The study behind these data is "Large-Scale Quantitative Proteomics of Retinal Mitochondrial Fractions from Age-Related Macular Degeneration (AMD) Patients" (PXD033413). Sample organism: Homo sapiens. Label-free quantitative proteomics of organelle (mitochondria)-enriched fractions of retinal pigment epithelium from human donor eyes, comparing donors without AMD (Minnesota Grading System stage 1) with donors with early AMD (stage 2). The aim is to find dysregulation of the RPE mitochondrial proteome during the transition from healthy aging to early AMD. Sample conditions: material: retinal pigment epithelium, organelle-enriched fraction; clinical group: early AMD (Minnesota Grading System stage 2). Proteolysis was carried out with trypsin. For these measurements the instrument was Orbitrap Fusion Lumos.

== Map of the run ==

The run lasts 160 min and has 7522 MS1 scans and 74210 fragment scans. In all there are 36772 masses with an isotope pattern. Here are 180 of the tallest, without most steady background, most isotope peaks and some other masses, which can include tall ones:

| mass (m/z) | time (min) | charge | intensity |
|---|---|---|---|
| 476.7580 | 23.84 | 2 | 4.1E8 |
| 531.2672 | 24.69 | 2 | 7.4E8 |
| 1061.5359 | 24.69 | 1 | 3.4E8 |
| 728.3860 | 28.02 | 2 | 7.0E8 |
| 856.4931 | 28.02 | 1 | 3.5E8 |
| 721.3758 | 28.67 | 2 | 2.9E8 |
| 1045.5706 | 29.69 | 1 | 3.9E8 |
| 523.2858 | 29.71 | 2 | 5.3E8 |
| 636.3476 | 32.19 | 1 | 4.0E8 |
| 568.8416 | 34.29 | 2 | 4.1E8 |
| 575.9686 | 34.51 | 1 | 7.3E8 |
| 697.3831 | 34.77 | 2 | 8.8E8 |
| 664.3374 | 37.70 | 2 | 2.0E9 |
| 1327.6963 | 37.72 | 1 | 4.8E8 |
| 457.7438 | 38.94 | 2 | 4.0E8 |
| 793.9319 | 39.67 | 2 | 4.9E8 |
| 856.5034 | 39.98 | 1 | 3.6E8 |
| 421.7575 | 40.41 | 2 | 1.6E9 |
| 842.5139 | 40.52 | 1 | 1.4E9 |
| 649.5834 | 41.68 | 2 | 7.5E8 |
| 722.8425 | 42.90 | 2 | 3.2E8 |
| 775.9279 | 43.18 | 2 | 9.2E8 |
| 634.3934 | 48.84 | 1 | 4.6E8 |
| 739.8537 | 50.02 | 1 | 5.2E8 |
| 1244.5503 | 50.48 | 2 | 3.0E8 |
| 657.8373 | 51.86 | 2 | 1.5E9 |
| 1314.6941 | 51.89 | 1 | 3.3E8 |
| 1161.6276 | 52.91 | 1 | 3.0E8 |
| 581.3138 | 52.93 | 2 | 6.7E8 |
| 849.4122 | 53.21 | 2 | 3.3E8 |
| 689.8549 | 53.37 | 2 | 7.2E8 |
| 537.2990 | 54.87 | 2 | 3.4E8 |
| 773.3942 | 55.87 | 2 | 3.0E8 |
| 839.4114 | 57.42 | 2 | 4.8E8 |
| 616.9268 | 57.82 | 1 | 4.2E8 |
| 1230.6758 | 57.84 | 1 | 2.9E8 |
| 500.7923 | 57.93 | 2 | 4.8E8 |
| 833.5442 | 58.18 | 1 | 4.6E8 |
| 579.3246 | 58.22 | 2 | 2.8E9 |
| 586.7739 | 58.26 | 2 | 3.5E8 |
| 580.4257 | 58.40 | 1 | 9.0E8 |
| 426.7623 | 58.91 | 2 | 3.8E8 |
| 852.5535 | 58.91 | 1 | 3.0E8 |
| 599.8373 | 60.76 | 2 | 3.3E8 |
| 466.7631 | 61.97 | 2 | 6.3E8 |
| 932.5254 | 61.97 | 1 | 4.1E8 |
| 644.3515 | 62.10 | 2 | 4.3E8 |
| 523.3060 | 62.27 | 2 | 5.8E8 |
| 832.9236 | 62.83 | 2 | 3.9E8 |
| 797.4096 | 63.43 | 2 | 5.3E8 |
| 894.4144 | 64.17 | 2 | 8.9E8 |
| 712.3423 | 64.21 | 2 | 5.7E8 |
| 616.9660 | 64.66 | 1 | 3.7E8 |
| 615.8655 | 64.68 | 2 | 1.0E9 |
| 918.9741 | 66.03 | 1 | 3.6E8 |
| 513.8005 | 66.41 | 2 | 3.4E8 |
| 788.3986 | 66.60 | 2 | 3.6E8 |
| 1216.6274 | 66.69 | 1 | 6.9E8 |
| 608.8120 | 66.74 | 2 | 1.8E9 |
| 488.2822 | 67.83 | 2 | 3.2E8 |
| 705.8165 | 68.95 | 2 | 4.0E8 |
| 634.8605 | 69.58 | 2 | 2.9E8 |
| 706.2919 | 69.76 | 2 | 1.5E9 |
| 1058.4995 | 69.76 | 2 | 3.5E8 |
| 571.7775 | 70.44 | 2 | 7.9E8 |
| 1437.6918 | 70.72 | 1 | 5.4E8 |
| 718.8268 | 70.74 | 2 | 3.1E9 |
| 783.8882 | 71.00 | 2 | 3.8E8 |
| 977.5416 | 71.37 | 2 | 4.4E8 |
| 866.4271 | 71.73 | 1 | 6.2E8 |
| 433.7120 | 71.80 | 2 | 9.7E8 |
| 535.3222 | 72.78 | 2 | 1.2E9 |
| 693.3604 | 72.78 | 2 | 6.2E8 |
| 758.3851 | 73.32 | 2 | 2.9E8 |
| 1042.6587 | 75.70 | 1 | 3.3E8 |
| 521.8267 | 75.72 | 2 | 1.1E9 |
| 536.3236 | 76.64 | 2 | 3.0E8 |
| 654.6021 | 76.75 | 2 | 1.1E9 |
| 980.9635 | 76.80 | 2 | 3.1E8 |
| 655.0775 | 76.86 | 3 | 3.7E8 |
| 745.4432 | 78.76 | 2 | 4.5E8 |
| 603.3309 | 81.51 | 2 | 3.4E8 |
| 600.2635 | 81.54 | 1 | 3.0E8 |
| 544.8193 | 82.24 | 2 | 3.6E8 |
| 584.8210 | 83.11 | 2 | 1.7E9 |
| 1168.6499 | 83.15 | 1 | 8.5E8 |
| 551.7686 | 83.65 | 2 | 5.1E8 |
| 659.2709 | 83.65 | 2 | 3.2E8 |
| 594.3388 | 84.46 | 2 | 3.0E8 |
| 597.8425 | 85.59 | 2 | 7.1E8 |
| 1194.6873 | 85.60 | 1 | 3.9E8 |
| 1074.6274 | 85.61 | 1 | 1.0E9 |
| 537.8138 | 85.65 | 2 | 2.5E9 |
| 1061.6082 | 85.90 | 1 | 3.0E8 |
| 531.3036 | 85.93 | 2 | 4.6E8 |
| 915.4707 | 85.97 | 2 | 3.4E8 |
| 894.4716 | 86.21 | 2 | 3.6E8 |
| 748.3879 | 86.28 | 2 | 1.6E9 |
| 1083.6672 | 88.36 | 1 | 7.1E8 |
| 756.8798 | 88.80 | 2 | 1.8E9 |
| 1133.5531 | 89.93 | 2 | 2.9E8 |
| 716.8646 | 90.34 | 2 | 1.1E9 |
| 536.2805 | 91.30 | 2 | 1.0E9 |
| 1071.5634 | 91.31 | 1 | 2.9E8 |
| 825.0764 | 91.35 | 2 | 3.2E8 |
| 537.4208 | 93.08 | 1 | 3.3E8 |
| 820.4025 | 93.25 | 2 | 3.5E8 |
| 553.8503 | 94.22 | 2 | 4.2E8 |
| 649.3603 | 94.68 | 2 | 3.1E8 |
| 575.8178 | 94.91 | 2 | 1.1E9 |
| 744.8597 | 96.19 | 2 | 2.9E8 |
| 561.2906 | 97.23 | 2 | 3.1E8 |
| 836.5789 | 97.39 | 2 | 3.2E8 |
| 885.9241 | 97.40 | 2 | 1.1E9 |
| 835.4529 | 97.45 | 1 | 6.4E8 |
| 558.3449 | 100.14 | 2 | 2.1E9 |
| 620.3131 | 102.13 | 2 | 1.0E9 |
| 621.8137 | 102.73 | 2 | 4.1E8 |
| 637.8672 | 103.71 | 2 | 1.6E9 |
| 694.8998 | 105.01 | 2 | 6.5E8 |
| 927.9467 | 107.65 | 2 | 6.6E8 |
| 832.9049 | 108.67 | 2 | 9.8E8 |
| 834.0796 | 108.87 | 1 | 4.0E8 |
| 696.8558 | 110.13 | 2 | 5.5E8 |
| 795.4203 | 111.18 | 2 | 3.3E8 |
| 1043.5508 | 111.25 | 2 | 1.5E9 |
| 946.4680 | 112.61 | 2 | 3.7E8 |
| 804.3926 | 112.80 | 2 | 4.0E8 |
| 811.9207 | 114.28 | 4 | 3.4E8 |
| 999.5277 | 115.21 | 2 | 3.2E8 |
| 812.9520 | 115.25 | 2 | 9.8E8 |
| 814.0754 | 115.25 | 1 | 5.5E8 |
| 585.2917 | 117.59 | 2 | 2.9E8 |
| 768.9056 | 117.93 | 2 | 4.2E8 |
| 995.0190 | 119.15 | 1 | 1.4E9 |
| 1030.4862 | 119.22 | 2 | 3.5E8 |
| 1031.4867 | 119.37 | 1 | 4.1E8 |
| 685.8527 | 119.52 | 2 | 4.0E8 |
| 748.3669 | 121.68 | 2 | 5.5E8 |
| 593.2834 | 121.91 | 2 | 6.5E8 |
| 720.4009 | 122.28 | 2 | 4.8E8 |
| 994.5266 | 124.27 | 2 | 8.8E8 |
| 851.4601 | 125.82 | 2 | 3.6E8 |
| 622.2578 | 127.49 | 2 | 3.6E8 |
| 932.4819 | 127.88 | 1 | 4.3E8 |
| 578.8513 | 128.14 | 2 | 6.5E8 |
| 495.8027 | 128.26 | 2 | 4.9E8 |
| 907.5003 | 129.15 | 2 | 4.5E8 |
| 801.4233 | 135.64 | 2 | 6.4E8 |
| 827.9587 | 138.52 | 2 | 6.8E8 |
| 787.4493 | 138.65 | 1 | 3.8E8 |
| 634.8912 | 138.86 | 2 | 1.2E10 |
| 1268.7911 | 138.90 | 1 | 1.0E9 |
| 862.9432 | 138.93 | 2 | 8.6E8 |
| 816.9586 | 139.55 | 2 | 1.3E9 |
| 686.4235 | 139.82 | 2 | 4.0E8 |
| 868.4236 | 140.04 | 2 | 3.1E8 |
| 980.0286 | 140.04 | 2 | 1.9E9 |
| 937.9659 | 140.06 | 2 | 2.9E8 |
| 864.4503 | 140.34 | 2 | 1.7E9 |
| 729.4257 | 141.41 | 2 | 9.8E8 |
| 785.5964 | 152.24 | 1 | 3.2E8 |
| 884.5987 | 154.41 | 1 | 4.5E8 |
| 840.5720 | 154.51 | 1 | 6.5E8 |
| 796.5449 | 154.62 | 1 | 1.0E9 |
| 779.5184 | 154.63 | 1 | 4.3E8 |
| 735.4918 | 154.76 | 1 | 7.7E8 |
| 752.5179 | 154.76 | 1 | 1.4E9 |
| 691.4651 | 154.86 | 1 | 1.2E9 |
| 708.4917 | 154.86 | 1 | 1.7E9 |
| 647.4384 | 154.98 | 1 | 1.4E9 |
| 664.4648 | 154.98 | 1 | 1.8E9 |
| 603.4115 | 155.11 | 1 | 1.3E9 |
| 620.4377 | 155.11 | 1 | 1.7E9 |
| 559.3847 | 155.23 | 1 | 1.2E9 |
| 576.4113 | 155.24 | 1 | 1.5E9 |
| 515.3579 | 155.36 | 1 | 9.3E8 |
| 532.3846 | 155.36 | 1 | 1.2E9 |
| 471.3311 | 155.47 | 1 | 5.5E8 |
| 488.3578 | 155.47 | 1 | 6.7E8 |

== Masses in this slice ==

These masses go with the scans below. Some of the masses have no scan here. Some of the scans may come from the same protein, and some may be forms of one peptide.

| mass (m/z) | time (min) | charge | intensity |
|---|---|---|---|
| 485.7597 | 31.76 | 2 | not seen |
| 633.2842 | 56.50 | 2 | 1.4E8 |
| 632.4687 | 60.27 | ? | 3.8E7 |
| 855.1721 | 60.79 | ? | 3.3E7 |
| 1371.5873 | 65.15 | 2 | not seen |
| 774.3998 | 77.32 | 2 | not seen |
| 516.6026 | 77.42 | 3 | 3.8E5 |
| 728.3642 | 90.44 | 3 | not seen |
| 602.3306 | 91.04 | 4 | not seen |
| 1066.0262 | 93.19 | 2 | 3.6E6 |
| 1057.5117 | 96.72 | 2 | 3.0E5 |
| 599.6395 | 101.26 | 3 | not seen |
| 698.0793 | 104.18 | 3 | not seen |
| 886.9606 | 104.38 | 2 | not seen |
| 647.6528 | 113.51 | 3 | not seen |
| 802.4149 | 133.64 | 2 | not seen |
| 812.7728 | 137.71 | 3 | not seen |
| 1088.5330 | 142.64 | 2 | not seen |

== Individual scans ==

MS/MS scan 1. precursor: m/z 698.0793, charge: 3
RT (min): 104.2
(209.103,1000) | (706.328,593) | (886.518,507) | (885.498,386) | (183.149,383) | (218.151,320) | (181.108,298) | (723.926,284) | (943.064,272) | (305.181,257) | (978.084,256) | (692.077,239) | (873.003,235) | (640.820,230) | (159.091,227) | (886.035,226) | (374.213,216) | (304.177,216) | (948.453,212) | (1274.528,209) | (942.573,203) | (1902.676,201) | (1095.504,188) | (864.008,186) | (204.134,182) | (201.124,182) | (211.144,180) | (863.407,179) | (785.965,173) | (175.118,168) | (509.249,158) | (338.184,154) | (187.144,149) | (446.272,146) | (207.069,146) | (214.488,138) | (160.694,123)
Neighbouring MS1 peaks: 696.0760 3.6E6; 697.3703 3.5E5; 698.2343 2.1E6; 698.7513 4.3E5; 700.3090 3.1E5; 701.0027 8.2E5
Hits:
- HALSLIATARPPAFITTIAK | 90%
Peak assignments: 181.108 = a(2), 201.124 = y(2)-NH3, 209.103 = b(2), 218.151 = y(2), 304.177 = b(3)-H2O, 692.077 = prec-H2O^3, 723.926 = b(14)^2, 785.965 = y(15)^2, 873.003 = b(17)-NH3^2, 886.035 = y(17)^2, 942.573 = y(18)^2, 978.084 = y(19)^2
Looks chimeric with: ISHLEQC(cam)FEELSNMAAGR/3 at m/z 697.99, with 175.118 = y(1), 338.184 = b(3), 374.213 = y(4), 706.328 = y(7), 948.453 = y(9)

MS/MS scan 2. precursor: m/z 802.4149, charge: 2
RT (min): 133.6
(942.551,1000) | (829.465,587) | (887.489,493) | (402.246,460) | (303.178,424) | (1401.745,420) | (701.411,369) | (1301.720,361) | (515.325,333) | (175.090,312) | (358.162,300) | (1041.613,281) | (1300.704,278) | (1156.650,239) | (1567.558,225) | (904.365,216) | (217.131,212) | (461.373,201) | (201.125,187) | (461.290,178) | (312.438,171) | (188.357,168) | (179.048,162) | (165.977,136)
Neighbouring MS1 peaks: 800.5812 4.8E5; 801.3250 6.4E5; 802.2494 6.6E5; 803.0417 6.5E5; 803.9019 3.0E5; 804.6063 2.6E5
Hits:
- AMTGSDVLQWIVQR | 99%
Peak assignments: 175.090 = a(2), 303.178 = y(2), 402.246 = y(3), 515.325 = y(4), 701.411 = y(5), 829.465 = y(6), 942.551 = y(7), 1041.613 = y(8), 1156.650 = y(9), 1300.704 = y(11), 1401.745 = y(12)

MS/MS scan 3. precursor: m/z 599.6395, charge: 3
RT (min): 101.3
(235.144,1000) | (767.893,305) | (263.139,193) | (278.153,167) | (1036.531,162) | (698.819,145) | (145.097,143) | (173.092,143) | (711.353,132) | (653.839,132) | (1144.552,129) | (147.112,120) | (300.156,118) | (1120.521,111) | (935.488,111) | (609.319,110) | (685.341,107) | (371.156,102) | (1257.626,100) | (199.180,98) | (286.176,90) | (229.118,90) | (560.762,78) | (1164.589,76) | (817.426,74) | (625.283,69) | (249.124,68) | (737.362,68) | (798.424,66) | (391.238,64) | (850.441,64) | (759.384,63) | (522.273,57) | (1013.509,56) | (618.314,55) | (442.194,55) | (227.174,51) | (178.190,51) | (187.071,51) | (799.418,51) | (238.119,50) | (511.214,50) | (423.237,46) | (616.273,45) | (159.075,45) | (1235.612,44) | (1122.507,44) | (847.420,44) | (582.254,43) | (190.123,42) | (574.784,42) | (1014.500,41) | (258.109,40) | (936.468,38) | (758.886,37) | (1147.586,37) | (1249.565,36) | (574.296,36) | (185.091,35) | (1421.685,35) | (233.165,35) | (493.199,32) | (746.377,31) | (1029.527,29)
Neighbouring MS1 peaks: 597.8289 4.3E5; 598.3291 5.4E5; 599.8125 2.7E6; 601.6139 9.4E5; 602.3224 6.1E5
Hits:
- YVLDAAQTHIYMLMK | 99%
Peak assignments: 147.112 = y(1), 159.075 = int. DA-CO, 187.071 = int. DA, 229.118 = int. LD, 235.144 = a(2), 258.109 = int. DAA, 263.139 = b(2), 278.153 = y(2), 300.156 = int. LDA, 391.238 = y(3), 522.273 = y(4), 574.296 = y(9)-NH3^2, 609.319 = y(10)-H2O^2, 618.314 = y(10)^2, 653.839 = y(11)^2, 685.341 = y(5), 711.353 = y(12)^2, 758.886 = y(13)-H2O^2, 759.384 = y(13)-NH3^2, 767.893 = y(13)^2, 798.424 = y(6), 817.426 = y(14)^2, 935.488 = y(7), 1036.531 = y(8), 1164.589 = y(9), 1235.612 = y(10), 1257.626 = b(11)-H2O, 1421.685 = y(12)
Looks chimeric with: TALIFEGTDTHWTFR/3 at m/z 598.96, with 173.092 = b(2), 286.176 = b(3), 423.237 = y(3), 746.377 = y(5), 847.420 = y(6), 1120.521 = y(9), 1249.565 = y(10)

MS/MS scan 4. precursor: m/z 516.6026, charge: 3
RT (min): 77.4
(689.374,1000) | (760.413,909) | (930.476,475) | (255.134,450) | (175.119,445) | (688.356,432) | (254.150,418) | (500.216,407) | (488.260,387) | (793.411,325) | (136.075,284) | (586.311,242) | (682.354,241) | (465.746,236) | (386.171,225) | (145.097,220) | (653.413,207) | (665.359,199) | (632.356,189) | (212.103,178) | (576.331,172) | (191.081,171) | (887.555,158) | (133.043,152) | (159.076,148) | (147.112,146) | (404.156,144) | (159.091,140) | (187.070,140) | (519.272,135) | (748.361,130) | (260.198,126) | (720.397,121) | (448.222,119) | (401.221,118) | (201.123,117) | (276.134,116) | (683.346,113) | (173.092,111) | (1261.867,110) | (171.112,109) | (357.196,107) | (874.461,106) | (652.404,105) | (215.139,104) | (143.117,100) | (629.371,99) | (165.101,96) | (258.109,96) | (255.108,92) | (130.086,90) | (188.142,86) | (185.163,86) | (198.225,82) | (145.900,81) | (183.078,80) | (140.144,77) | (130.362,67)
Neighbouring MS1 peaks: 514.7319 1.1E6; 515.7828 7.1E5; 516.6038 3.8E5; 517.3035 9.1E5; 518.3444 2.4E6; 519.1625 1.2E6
Hits:
- ATGFAAVHQLFTER | 99%
Peak assignments: 145.097 = a(2), 173.092 = b(2), 175.119 = y(1), 212.103 = b(3)-H2O, 276.134 = int. GFA, 448.222 = b(5), 465.746 = y(7)^2, 586.311 = y(10)^2, 665.359 = y(5), 688.356 = y(12)^2, 793.411 = y(6), 930.476 = y(7)

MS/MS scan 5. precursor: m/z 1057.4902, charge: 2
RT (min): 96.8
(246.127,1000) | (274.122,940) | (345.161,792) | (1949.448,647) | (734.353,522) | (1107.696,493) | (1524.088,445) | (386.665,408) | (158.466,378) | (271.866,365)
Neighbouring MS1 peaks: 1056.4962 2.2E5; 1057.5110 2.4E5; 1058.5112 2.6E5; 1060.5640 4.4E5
Hits:
- LC(cam)QKFGEYHKDDPSSFR | 60%
Peak assignments: 246.127 = a(2), 274.122 = b(2), 734.353 = b(6)

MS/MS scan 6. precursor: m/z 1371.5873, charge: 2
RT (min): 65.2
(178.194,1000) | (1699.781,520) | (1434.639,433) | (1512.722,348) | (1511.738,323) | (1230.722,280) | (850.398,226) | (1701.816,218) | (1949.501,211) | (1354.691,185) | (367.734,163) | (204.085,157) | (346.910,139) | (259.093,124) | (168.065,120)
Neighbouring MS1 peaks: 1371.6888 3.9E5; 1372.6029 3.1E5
Hits:
- EEEEEAYYPPAPPPYSETDSQASR | 60%
Peak assignments: 259.093 = b(2), 850.398 = y(16)^2, 1434.639 = y(13), 1699.781 = y(16)

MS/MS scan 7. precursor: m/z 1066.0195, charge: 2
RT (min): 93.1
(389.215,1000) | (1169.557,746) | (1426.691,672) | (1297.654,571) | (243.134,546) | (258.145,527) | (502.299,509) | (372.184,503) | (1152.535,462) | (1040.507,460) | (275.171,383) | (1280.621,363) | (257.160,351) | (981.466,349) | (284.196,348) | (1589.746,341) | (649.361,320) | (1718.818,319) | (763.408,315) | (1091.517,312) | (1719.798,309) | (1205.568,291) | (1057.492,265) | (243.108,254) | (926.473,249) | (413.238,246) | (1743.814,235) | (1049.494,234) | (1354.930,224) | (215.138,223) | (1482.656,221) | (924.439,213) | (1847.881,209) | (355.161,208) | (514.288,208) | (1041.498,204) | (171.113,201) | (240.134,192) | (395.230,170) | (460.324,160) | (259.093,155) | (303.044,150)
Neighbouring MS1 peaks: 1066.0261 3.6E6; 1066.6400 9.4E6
Hits:
- GILEEYEKENYNFLNQK | 99%
Peak assignments: 171.113 = b(2), 215.138 = int. LE-CO, 243.108 = int. NQ, 243.134 = int. LE, 257.160 = y(2)-H2O, 258.145 = y(2)-NH3, 259.093 = int. EE, 275.171 = y(2), 284.196 = b(3), 372.184 = y(3)-NH3, 389.215 = y(3), 395.230 = b(4)-H2O, 413.238 = b(4), 502.299 = y(4), 649.361 = y(5), 763.408 = y(6), 924.439 = y(14)^2, 926.473 = y(7), 1040.507 = y(8), 1057.492 = prec-NH3^2, 1091.517 = b(9), 1152.535 = y(9)-NH3, 1169.557 = y(9), 1205.568 = b(10), 1280.621 = y(10)-NH3, 1297.654 = y(10), 1426.691 = y(11), 1482.656 = b(12), 1589.746 = y(12), 1718.818 = y(13)

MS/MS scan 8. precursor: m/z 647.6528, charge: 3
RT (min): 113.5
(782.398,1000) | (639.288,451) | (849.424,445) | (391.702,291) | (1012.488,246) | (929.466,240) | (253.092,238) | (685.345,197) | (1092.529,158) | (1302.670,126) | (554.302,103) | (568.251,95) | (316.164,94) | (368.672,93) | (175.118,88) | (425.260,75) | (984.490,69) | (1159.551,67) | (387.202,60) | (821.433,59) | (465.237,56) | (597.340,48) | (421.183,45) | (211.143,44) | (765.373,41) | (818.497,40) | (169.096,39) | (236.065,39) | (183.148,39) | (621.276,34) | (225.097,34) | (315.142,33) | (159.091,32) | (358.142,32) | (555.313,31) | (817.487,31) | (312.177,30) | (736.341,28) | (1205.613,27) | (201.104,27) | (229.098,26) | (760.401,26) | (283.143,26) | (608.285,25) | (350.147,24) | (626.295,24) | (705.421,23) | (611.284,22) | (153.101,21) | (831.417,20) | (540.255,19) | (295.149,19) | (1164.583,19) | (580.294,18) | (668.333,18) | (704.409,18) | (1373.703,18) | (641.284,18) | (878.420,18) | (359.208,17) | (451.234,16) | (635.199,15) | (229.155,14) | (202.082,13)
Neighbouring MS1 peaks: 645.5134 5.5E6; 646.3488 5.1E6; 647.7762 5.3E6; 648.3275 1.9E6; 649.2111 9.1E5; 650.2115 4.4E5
Hits:
- DHPAFAPLYFPMELHR | 99%
Peak assignments: 169.096 = int. PA, 175.118 = y(1), 183.148 = int. PL-CO, 211.143 = int. PL, 225.097 = a(2), 253.092 = b(2), 295.149 = y(2)-NH3, 312.177 = y(2), 316.164 = int. PAF, 350.147 = b(3), 358.142 = int. PME, 368.672 = b(7)^2, 387.202 = int. PAFA, 391.702 = y(6)^2, 421.183 = b(4), 425.260 = y(3), 465.237 = y(7)^2, 540.255 = a(5), 554.302 = y(4), 568.251 = b(5), 597.340 = int. PAFAPL, 608.285 = int. PMELH, 621.276 = b(6)-H2O, 639.288 = b(6), 685.345 = y(5), 736.341 = b(7), 765.373 = y(6)-NH3, 782.398 = y(6), 821.433 = a(8), 831.417 = b(8)-H2O, 849.424 = b(8), 929.466 = y(7), 984.490 = a(9), 1012.488 = b(9), 1092.529 = y(8), 1159.551 = b(10), 1205.613 = y(9), 1302.670 = y(10), 1373.703 = y(11)

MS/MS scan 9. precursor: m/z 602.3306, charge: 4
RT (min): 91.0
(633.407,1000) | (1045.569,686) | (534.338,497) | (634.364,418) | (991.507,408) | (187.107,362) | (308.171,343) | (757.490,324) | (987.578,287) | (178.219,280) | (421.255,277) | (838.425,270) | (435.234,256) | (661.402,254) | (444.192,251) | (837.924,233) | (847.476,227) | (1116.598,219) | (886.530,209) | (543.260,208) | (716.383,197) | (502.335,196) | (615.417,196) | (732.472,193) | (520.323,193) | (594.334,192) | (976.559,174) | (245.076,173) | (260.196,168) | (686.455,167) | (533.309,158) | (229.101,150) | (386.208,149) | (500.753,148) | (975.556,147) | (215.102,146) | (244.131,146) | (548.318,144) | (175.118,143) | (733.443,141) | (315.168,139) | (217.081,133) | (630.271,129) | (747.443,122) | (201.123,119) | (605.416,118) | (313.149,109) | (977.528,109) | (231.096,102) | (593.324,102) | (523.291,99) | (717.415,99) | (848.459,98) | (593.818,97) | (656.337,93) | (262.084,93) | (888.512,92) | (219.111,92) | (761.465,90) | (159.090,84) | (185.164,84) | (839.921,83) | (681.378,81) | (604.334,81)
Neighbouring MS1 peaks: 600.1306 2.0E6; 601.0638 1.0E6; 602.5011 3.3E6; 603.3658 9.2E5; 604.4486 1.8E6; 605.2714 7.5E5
Hits:
- LGHILVVDEADKAPTNVTC(cam)ILK | 99%
Peak assignments: 260.196 = y(2), 308.171 = b(3), 313.149 = int. PTN, 315.168 = int. ADK, 421.255 = b(4), 523.291 = y(9)^2, 533.309 = y(4), 534.338 = b(5), 605.416 = a(6), 633.407 = b(6), 634.364 = y(5), 681.378 = b(13)^2, 716.383 = b(20)^3, 732.472 = b(7), 837.924 = y(15)^2, 838.425 = y(15)^2 M+1, 847.476 = y(7), 976.559 = b(9), 1045.569 = y(9), 1116.598 = y(10)

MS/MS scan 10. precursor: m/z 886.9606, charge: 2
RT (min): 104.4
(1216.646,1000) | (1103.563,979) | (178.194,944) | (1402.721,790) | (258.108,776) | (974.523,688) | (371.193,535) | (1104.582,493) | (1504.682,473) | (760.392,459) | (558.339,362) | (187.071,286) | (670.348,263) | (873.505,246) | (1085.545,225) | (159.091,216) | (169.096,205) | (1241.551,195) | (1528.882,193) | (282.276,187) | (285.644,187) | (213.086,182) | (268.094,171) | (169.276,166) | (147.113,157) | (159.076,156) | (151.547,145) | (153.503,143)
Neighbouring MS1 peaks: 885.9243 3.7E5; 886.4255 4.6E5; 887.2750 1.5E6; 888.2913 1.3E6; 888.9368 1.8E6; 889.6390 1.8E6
Hits:
- DAALWLETLSDSRPAK | 99%
Peak assignments: 147.113 = y(1), 159.076 = a(2), 159.091 = imm. W, 169.096 = int. PA, 187.071 = b(2), 258.108 = b(3), 371.193 = b(4), 558.339 = y(5), 670.348 = b(6), 760.392 = y(7), 974.523 = y(9), 1085.545 = y(10)-H2O, 1103.563 = y(10), 1216.646 = y(11), 1402.721 = y(12)

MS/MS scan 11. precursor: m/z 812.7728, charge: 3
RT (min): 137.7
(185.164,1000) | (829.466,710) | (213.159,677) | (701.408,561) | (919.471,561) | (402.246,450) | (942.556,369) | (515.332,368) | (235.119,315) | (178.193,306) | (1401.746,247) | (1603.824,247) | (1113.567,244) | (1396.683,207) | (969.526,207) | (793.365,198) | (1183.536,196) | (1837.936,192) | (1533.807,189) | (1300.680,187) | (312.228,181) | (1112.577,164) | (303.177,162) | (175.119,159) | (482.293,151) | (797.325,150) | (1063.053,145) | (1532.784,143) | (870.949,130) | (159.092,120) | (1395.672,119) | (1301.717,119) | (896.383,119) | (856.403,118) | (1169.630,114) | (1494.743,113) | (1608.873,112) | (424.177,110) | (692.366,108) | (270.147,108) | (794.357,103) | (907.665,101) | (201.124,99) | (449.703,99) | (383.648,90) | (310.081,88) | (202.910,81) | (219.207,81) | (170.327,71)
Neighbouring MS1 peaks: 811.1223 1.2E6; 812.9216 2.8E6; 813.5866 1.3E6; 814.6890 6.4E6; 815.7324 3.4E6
Against scan 2, the neutral mass is about 832.48 Da heavier. Shared peaks include scan 2's y(2), y(3), y(4), y(5), y(6), y(7) and y(12).
Hits:
- VLVTSVPHAMTGSDVLQWIVQR | 99%
Peak assignments: 159.092 = imm. W, 175.119 = y(1), 185.164 = a(2), 201.124 = int. VT, 213.159 = b(2), 235.119 = int. PH, 303.177 = y(2), 312.228 = b(3), 402.246 = y(3), 482.293 = b(5)-H2O, 515.332 = y(4), 692.366 = y(12)-H2O^2, 701.408 = y(5), 829.466 = y(6), 870.949 = y(15)^2, 919.471 = y(16)^2, 942.556 = y(7), 1063.053 = y(19)^2, 1112.577 = y(20)^2, 1401.746 = y(12), 1532.784 = y(13), 1603.824 = y(14), 1837.936 = y(16)

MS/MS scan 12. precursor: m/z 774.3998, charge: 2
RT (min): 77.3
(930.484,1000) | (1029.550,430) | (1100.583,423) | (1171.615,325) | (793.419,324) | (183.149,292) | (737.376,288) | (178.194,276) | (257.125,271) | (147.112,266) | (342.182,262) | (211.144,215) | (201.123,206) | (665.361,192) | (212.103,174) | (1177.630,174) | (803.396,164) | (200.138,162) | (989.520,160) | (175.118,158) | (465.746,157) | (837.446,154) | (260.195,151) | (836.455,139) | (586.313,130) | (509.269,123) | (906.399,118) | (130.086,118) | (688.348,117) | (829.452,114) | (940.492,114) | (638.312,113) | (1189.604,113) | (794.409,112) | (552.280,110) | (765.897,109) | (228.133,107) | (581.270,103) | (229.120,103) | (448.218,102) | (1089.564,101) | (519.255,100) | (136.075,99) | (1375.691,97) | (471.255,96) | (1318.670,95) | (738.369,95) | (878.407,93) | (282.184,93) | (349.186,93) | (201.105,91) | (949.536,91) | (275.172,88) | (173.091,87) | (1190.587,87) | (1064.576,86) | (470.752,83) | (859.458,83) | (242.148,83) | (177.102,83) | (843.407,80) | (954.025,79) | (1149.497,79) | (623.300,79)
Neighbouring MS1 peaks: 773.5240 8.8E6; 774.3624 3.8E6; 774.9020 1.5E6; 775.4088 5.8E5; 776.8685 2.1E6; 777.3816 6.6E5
Same neutral mass as scan 4, in a different charge state and at about the same time. Shared peaks include scan 4's b(5), y(1), y(5), y(6), y(7), y(7)^2, y(10)^2 and y(12)^2.
Hits:
- ATGFAAVHQLFTER | 99%
Peak assignments: 173.091 = b(2), 175.118 = y(1), 212.103 = b(3)-H2O, 242.148 = int. QL, 448.218 = b(5), 465.746 = y(7)^2, 519.255 = b(6), 552.280 = y(4), 586.313 = y(10)^2, 665.361 = y(5), 688.348 = y(12)^2, 737.376 = b(8)-H2O, 765.897 = prec-NH3^2, 793.419 = y(6), 930.484 = y(7), 1029.550 = y(8), 1100.583 = y(9), 1171.615 = y(10), 1318.670 = y(11), 1375.691 = y(12)
Looks chimeric with: AANLNNLVVEAYQK/2 at m/z 773.91, with 147.112 = y(1), 257.125 = b(3), 275.172 = y(2), 509.269 = y(4), 638.312 = y(5), 836.455 = y(7), 949.536 = y(8)

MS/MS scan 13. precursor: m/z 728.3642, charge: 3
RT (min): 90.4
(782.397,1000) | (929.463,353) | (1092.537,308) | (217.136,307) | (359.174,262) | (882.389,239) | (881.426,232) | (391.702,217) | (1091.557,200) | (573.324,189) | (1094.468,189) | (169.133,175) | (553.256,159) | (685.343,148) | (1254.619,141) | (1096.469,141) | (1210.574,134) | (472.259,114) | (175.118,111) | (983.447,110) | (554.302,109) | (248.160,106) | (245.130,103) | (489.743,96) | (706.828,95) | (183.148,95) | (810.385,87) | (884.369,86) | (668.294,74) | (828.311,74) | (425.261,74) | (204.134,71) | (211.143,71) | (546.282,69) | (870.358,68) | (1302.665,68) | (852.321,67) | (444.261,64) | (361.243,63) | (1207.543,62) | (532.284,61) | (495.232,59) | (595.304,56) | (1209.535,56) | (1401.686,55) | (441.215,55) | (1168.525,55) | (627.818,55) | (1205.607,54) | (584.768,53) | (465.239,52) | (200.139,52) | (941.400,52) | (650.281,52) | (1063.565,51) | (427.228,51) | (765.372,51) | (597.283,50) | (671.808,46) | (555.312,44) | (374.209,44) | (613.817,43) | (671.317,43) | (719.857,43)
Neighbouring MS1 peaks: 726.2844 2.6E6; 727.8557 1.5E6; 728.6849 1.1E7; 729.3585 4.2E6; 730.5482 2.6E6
Against scan 8, this peptide measures about 242.13 Da heavier. The peaks in common include scan 8's y(5), y(6), y(6)^2, y(7), y(7)^2, y(8), y(9) and y(10). Shifted by that mass, divided by the ion's charge: scan 8's b(2) to 495.232 (b(4) here), b(5) to 810.385 (b(7) here), b(6) to 881.426 (b(8) here), b(7)^2 to 489.743 (b(9)^2 here), b(8) to 1091.557 (b(10) here).
Hits:
- NKDHPAFAPLYFPMELHR | 99%
Peak assignments: 175.118 = y(1), 183.148 = int. PL-CO, 211.143 = int. PL, 374.209 = int. PLY, 391.702 = y(6)^2, 425.261 = y(3), 441.215 = b(8)^2, 465.239 = y(7)^2, 489.743 = b(9)^2, 495.232 = b(4), 546.282 = b(10)^2, 554.302 = y(4), 627.818 = b(11)^2, 685.343 = y(5), 765.372 = y(6)-NH3, 782.397 = y(6), 810.385 = b(7), 881.426 = b(8), 929.463 = y(7), 1063.565 = a(10), 1091.557 = b(10), 1092.537 = y(8), 1205.607 = y(9), 1254.619 = b(11), 1302.665 = y(10), 1401.686 = b(12)

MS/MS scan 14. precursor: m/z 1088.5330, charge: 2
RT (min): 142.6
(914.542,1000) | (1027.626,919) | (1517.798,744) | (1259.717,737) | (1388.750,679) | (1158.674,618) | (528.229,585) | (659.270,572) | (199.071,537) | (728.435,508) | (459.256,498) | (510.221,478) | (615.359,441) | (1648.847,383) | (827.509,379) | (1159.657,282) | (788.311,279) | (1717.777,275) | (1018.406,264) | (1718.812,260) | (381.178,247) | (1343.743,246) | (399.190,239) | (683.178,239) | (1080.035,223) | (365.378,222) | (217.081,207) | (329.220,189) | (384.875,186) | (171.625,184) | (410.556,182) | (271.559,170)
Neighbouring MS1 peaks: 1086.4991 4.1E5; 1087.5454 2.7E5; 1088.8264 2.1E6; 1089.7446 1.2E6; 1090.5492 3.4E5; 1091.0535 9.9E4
Hits:
- (pyro)-QSLSEMEETMLSVLRPSQK | 99%
Peak assignments: 199.071 = b(2), 217.081 = int. SE, 381.178 = b(4)-H2O, 399.190 = b(4), 459.256 = y(4), 510.221 = b(5)-H2O, 528.229 = b(5), 615.359 = y(5), 659.270 = b(6), 728.435 = y(6), 788.311 = b(7), 827.509 = y(7), 914.542 = y(8), 1018.406 = b(9), 1027.626 = y(9), 1080.035 = prec-NH3^2, 1158.674 = y(10), 1259.717 = y(11), 1388.750 = y(12), 1517.798 = y(13), 1648.847 = y(14)

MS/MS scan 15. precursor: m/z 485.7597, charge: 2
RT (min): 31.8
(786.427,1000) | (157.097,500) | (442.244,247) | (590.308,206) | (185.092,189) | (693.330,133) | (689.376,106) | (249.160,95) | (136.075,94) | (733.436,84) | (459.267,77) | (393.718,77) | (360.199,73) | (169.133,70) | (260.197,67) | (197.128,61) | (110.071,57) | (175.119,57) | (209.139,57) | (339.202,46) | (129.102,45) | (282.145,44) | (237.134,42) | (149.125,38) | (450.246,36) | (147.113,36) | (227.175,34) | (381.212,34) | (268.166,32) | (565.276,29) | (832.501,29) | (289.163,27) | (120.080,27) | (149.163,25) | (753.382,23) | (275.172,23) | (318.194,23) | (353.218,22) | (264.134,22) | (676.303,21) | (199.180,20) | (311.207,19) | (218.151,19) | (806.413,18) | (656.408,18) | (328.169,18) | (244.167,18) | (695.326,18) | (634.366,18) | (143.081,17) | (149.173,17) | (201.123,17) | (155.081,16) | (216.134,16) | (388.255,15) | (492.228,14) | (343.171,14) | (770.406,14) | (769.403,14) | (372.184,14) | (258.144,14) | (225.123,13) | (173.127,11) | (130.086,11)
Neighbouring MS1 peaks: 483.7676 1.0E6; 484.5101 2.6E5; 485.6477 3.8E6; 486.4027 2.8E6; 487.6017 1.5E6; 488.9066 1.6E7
Hits:
- SPPVMVAGGR | 99%
Peak assignments: 157.097 = a(2), 169.133 = int. PV-CO, 175.119 = y(1), 185.092 = b(2), 197.128 = int. PV, 264.134 = b(3)-H2O, 282.145 = b(3), 289.163 = y(3), 328.169 = int. PVM, 343.171 = y(4)-NH3, 353.218 = a(4), 360.199 = y(4), 381.212 = b(4), 393.718 = y(8)^2, 442.244 = y(9)^2, 459.267 = y(5), 590.308 = y(6), 689.376 = y(7), 769.403 = y(8)-NH3, 786.427 = y(8)

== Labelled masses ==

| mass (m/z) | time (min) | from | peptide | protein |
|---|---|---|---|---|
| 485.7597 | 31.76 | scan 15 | SPPVMVAGGR | FLOT1 |
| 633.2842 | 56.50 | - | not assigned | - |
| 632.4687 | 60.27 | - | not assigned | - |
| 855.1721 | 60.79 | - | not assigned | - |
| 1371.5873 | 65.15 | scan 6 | EEEEEAYYPPAPPPYSETDSQASR (uncertain) | LSR, if the peptide is right |
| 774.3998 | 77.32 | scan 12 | ATGFAAVHQLFTER | BLTP1 |
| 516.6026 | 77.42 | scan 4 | ATGFAAVHQLFTER | BLTP1 |
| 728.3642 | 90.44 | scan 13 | NKDHPAFAPLYFPMELHR | HMOX2 |
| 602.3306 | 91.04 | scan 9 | LGHILVVDEADKAPTNVTC(cam)ILK | VWA8 |
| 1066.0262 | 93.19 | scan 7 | GILEEYEKENYNFLNQK | RGS9 |
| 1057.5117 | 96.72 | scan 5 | LC(cam)QKFGEYHKDDPSSFR (uncertain) | SEC23A, if the peptide is right |
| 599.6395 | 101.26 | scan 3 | YVLDAAQTHIYMLMK | RGS9 |
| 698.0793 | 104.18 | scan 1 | HALSLIATARPPAFITTIAK | WDR7 |
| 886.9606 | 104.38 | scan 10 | DAALWLETLSDSRPAK | ATP10B |
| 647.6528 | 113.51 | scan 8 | DHPAFAPLYFPMELHR | HMOX2 |
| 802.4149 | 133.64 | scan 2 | AMTGSDVLQWIVQR | RGS9 |
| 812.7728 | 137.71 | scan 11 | VLVTSVPHAMTGSDVLQWIVQR | RGS9 |
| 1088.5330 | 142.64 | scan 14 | (pyro)-QSLSEMEETMLSVLRPSQK | BLTP1 |

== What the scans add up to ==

- Scans 2, 3, 7 and 11: 4 peptides of Regulator of G-protein signaling 9 (RGS9, O75916). These scans cover residues 41-62, 134-150 and 386-400 of its 674 residues.
- Scans 4, 12 and 14: 2 peptides of Bridge-like lipid transfer protein family member 1 (BLTP1, Q2LD37). These scans cover residues 678-696 and 3757-3770 of its 5005 residues.
- Scans 8 and 13: 2 peptides of Heme oxygenase 2 (HMOX2, P30519). These scans cover residues 88-105 of its 316 residues.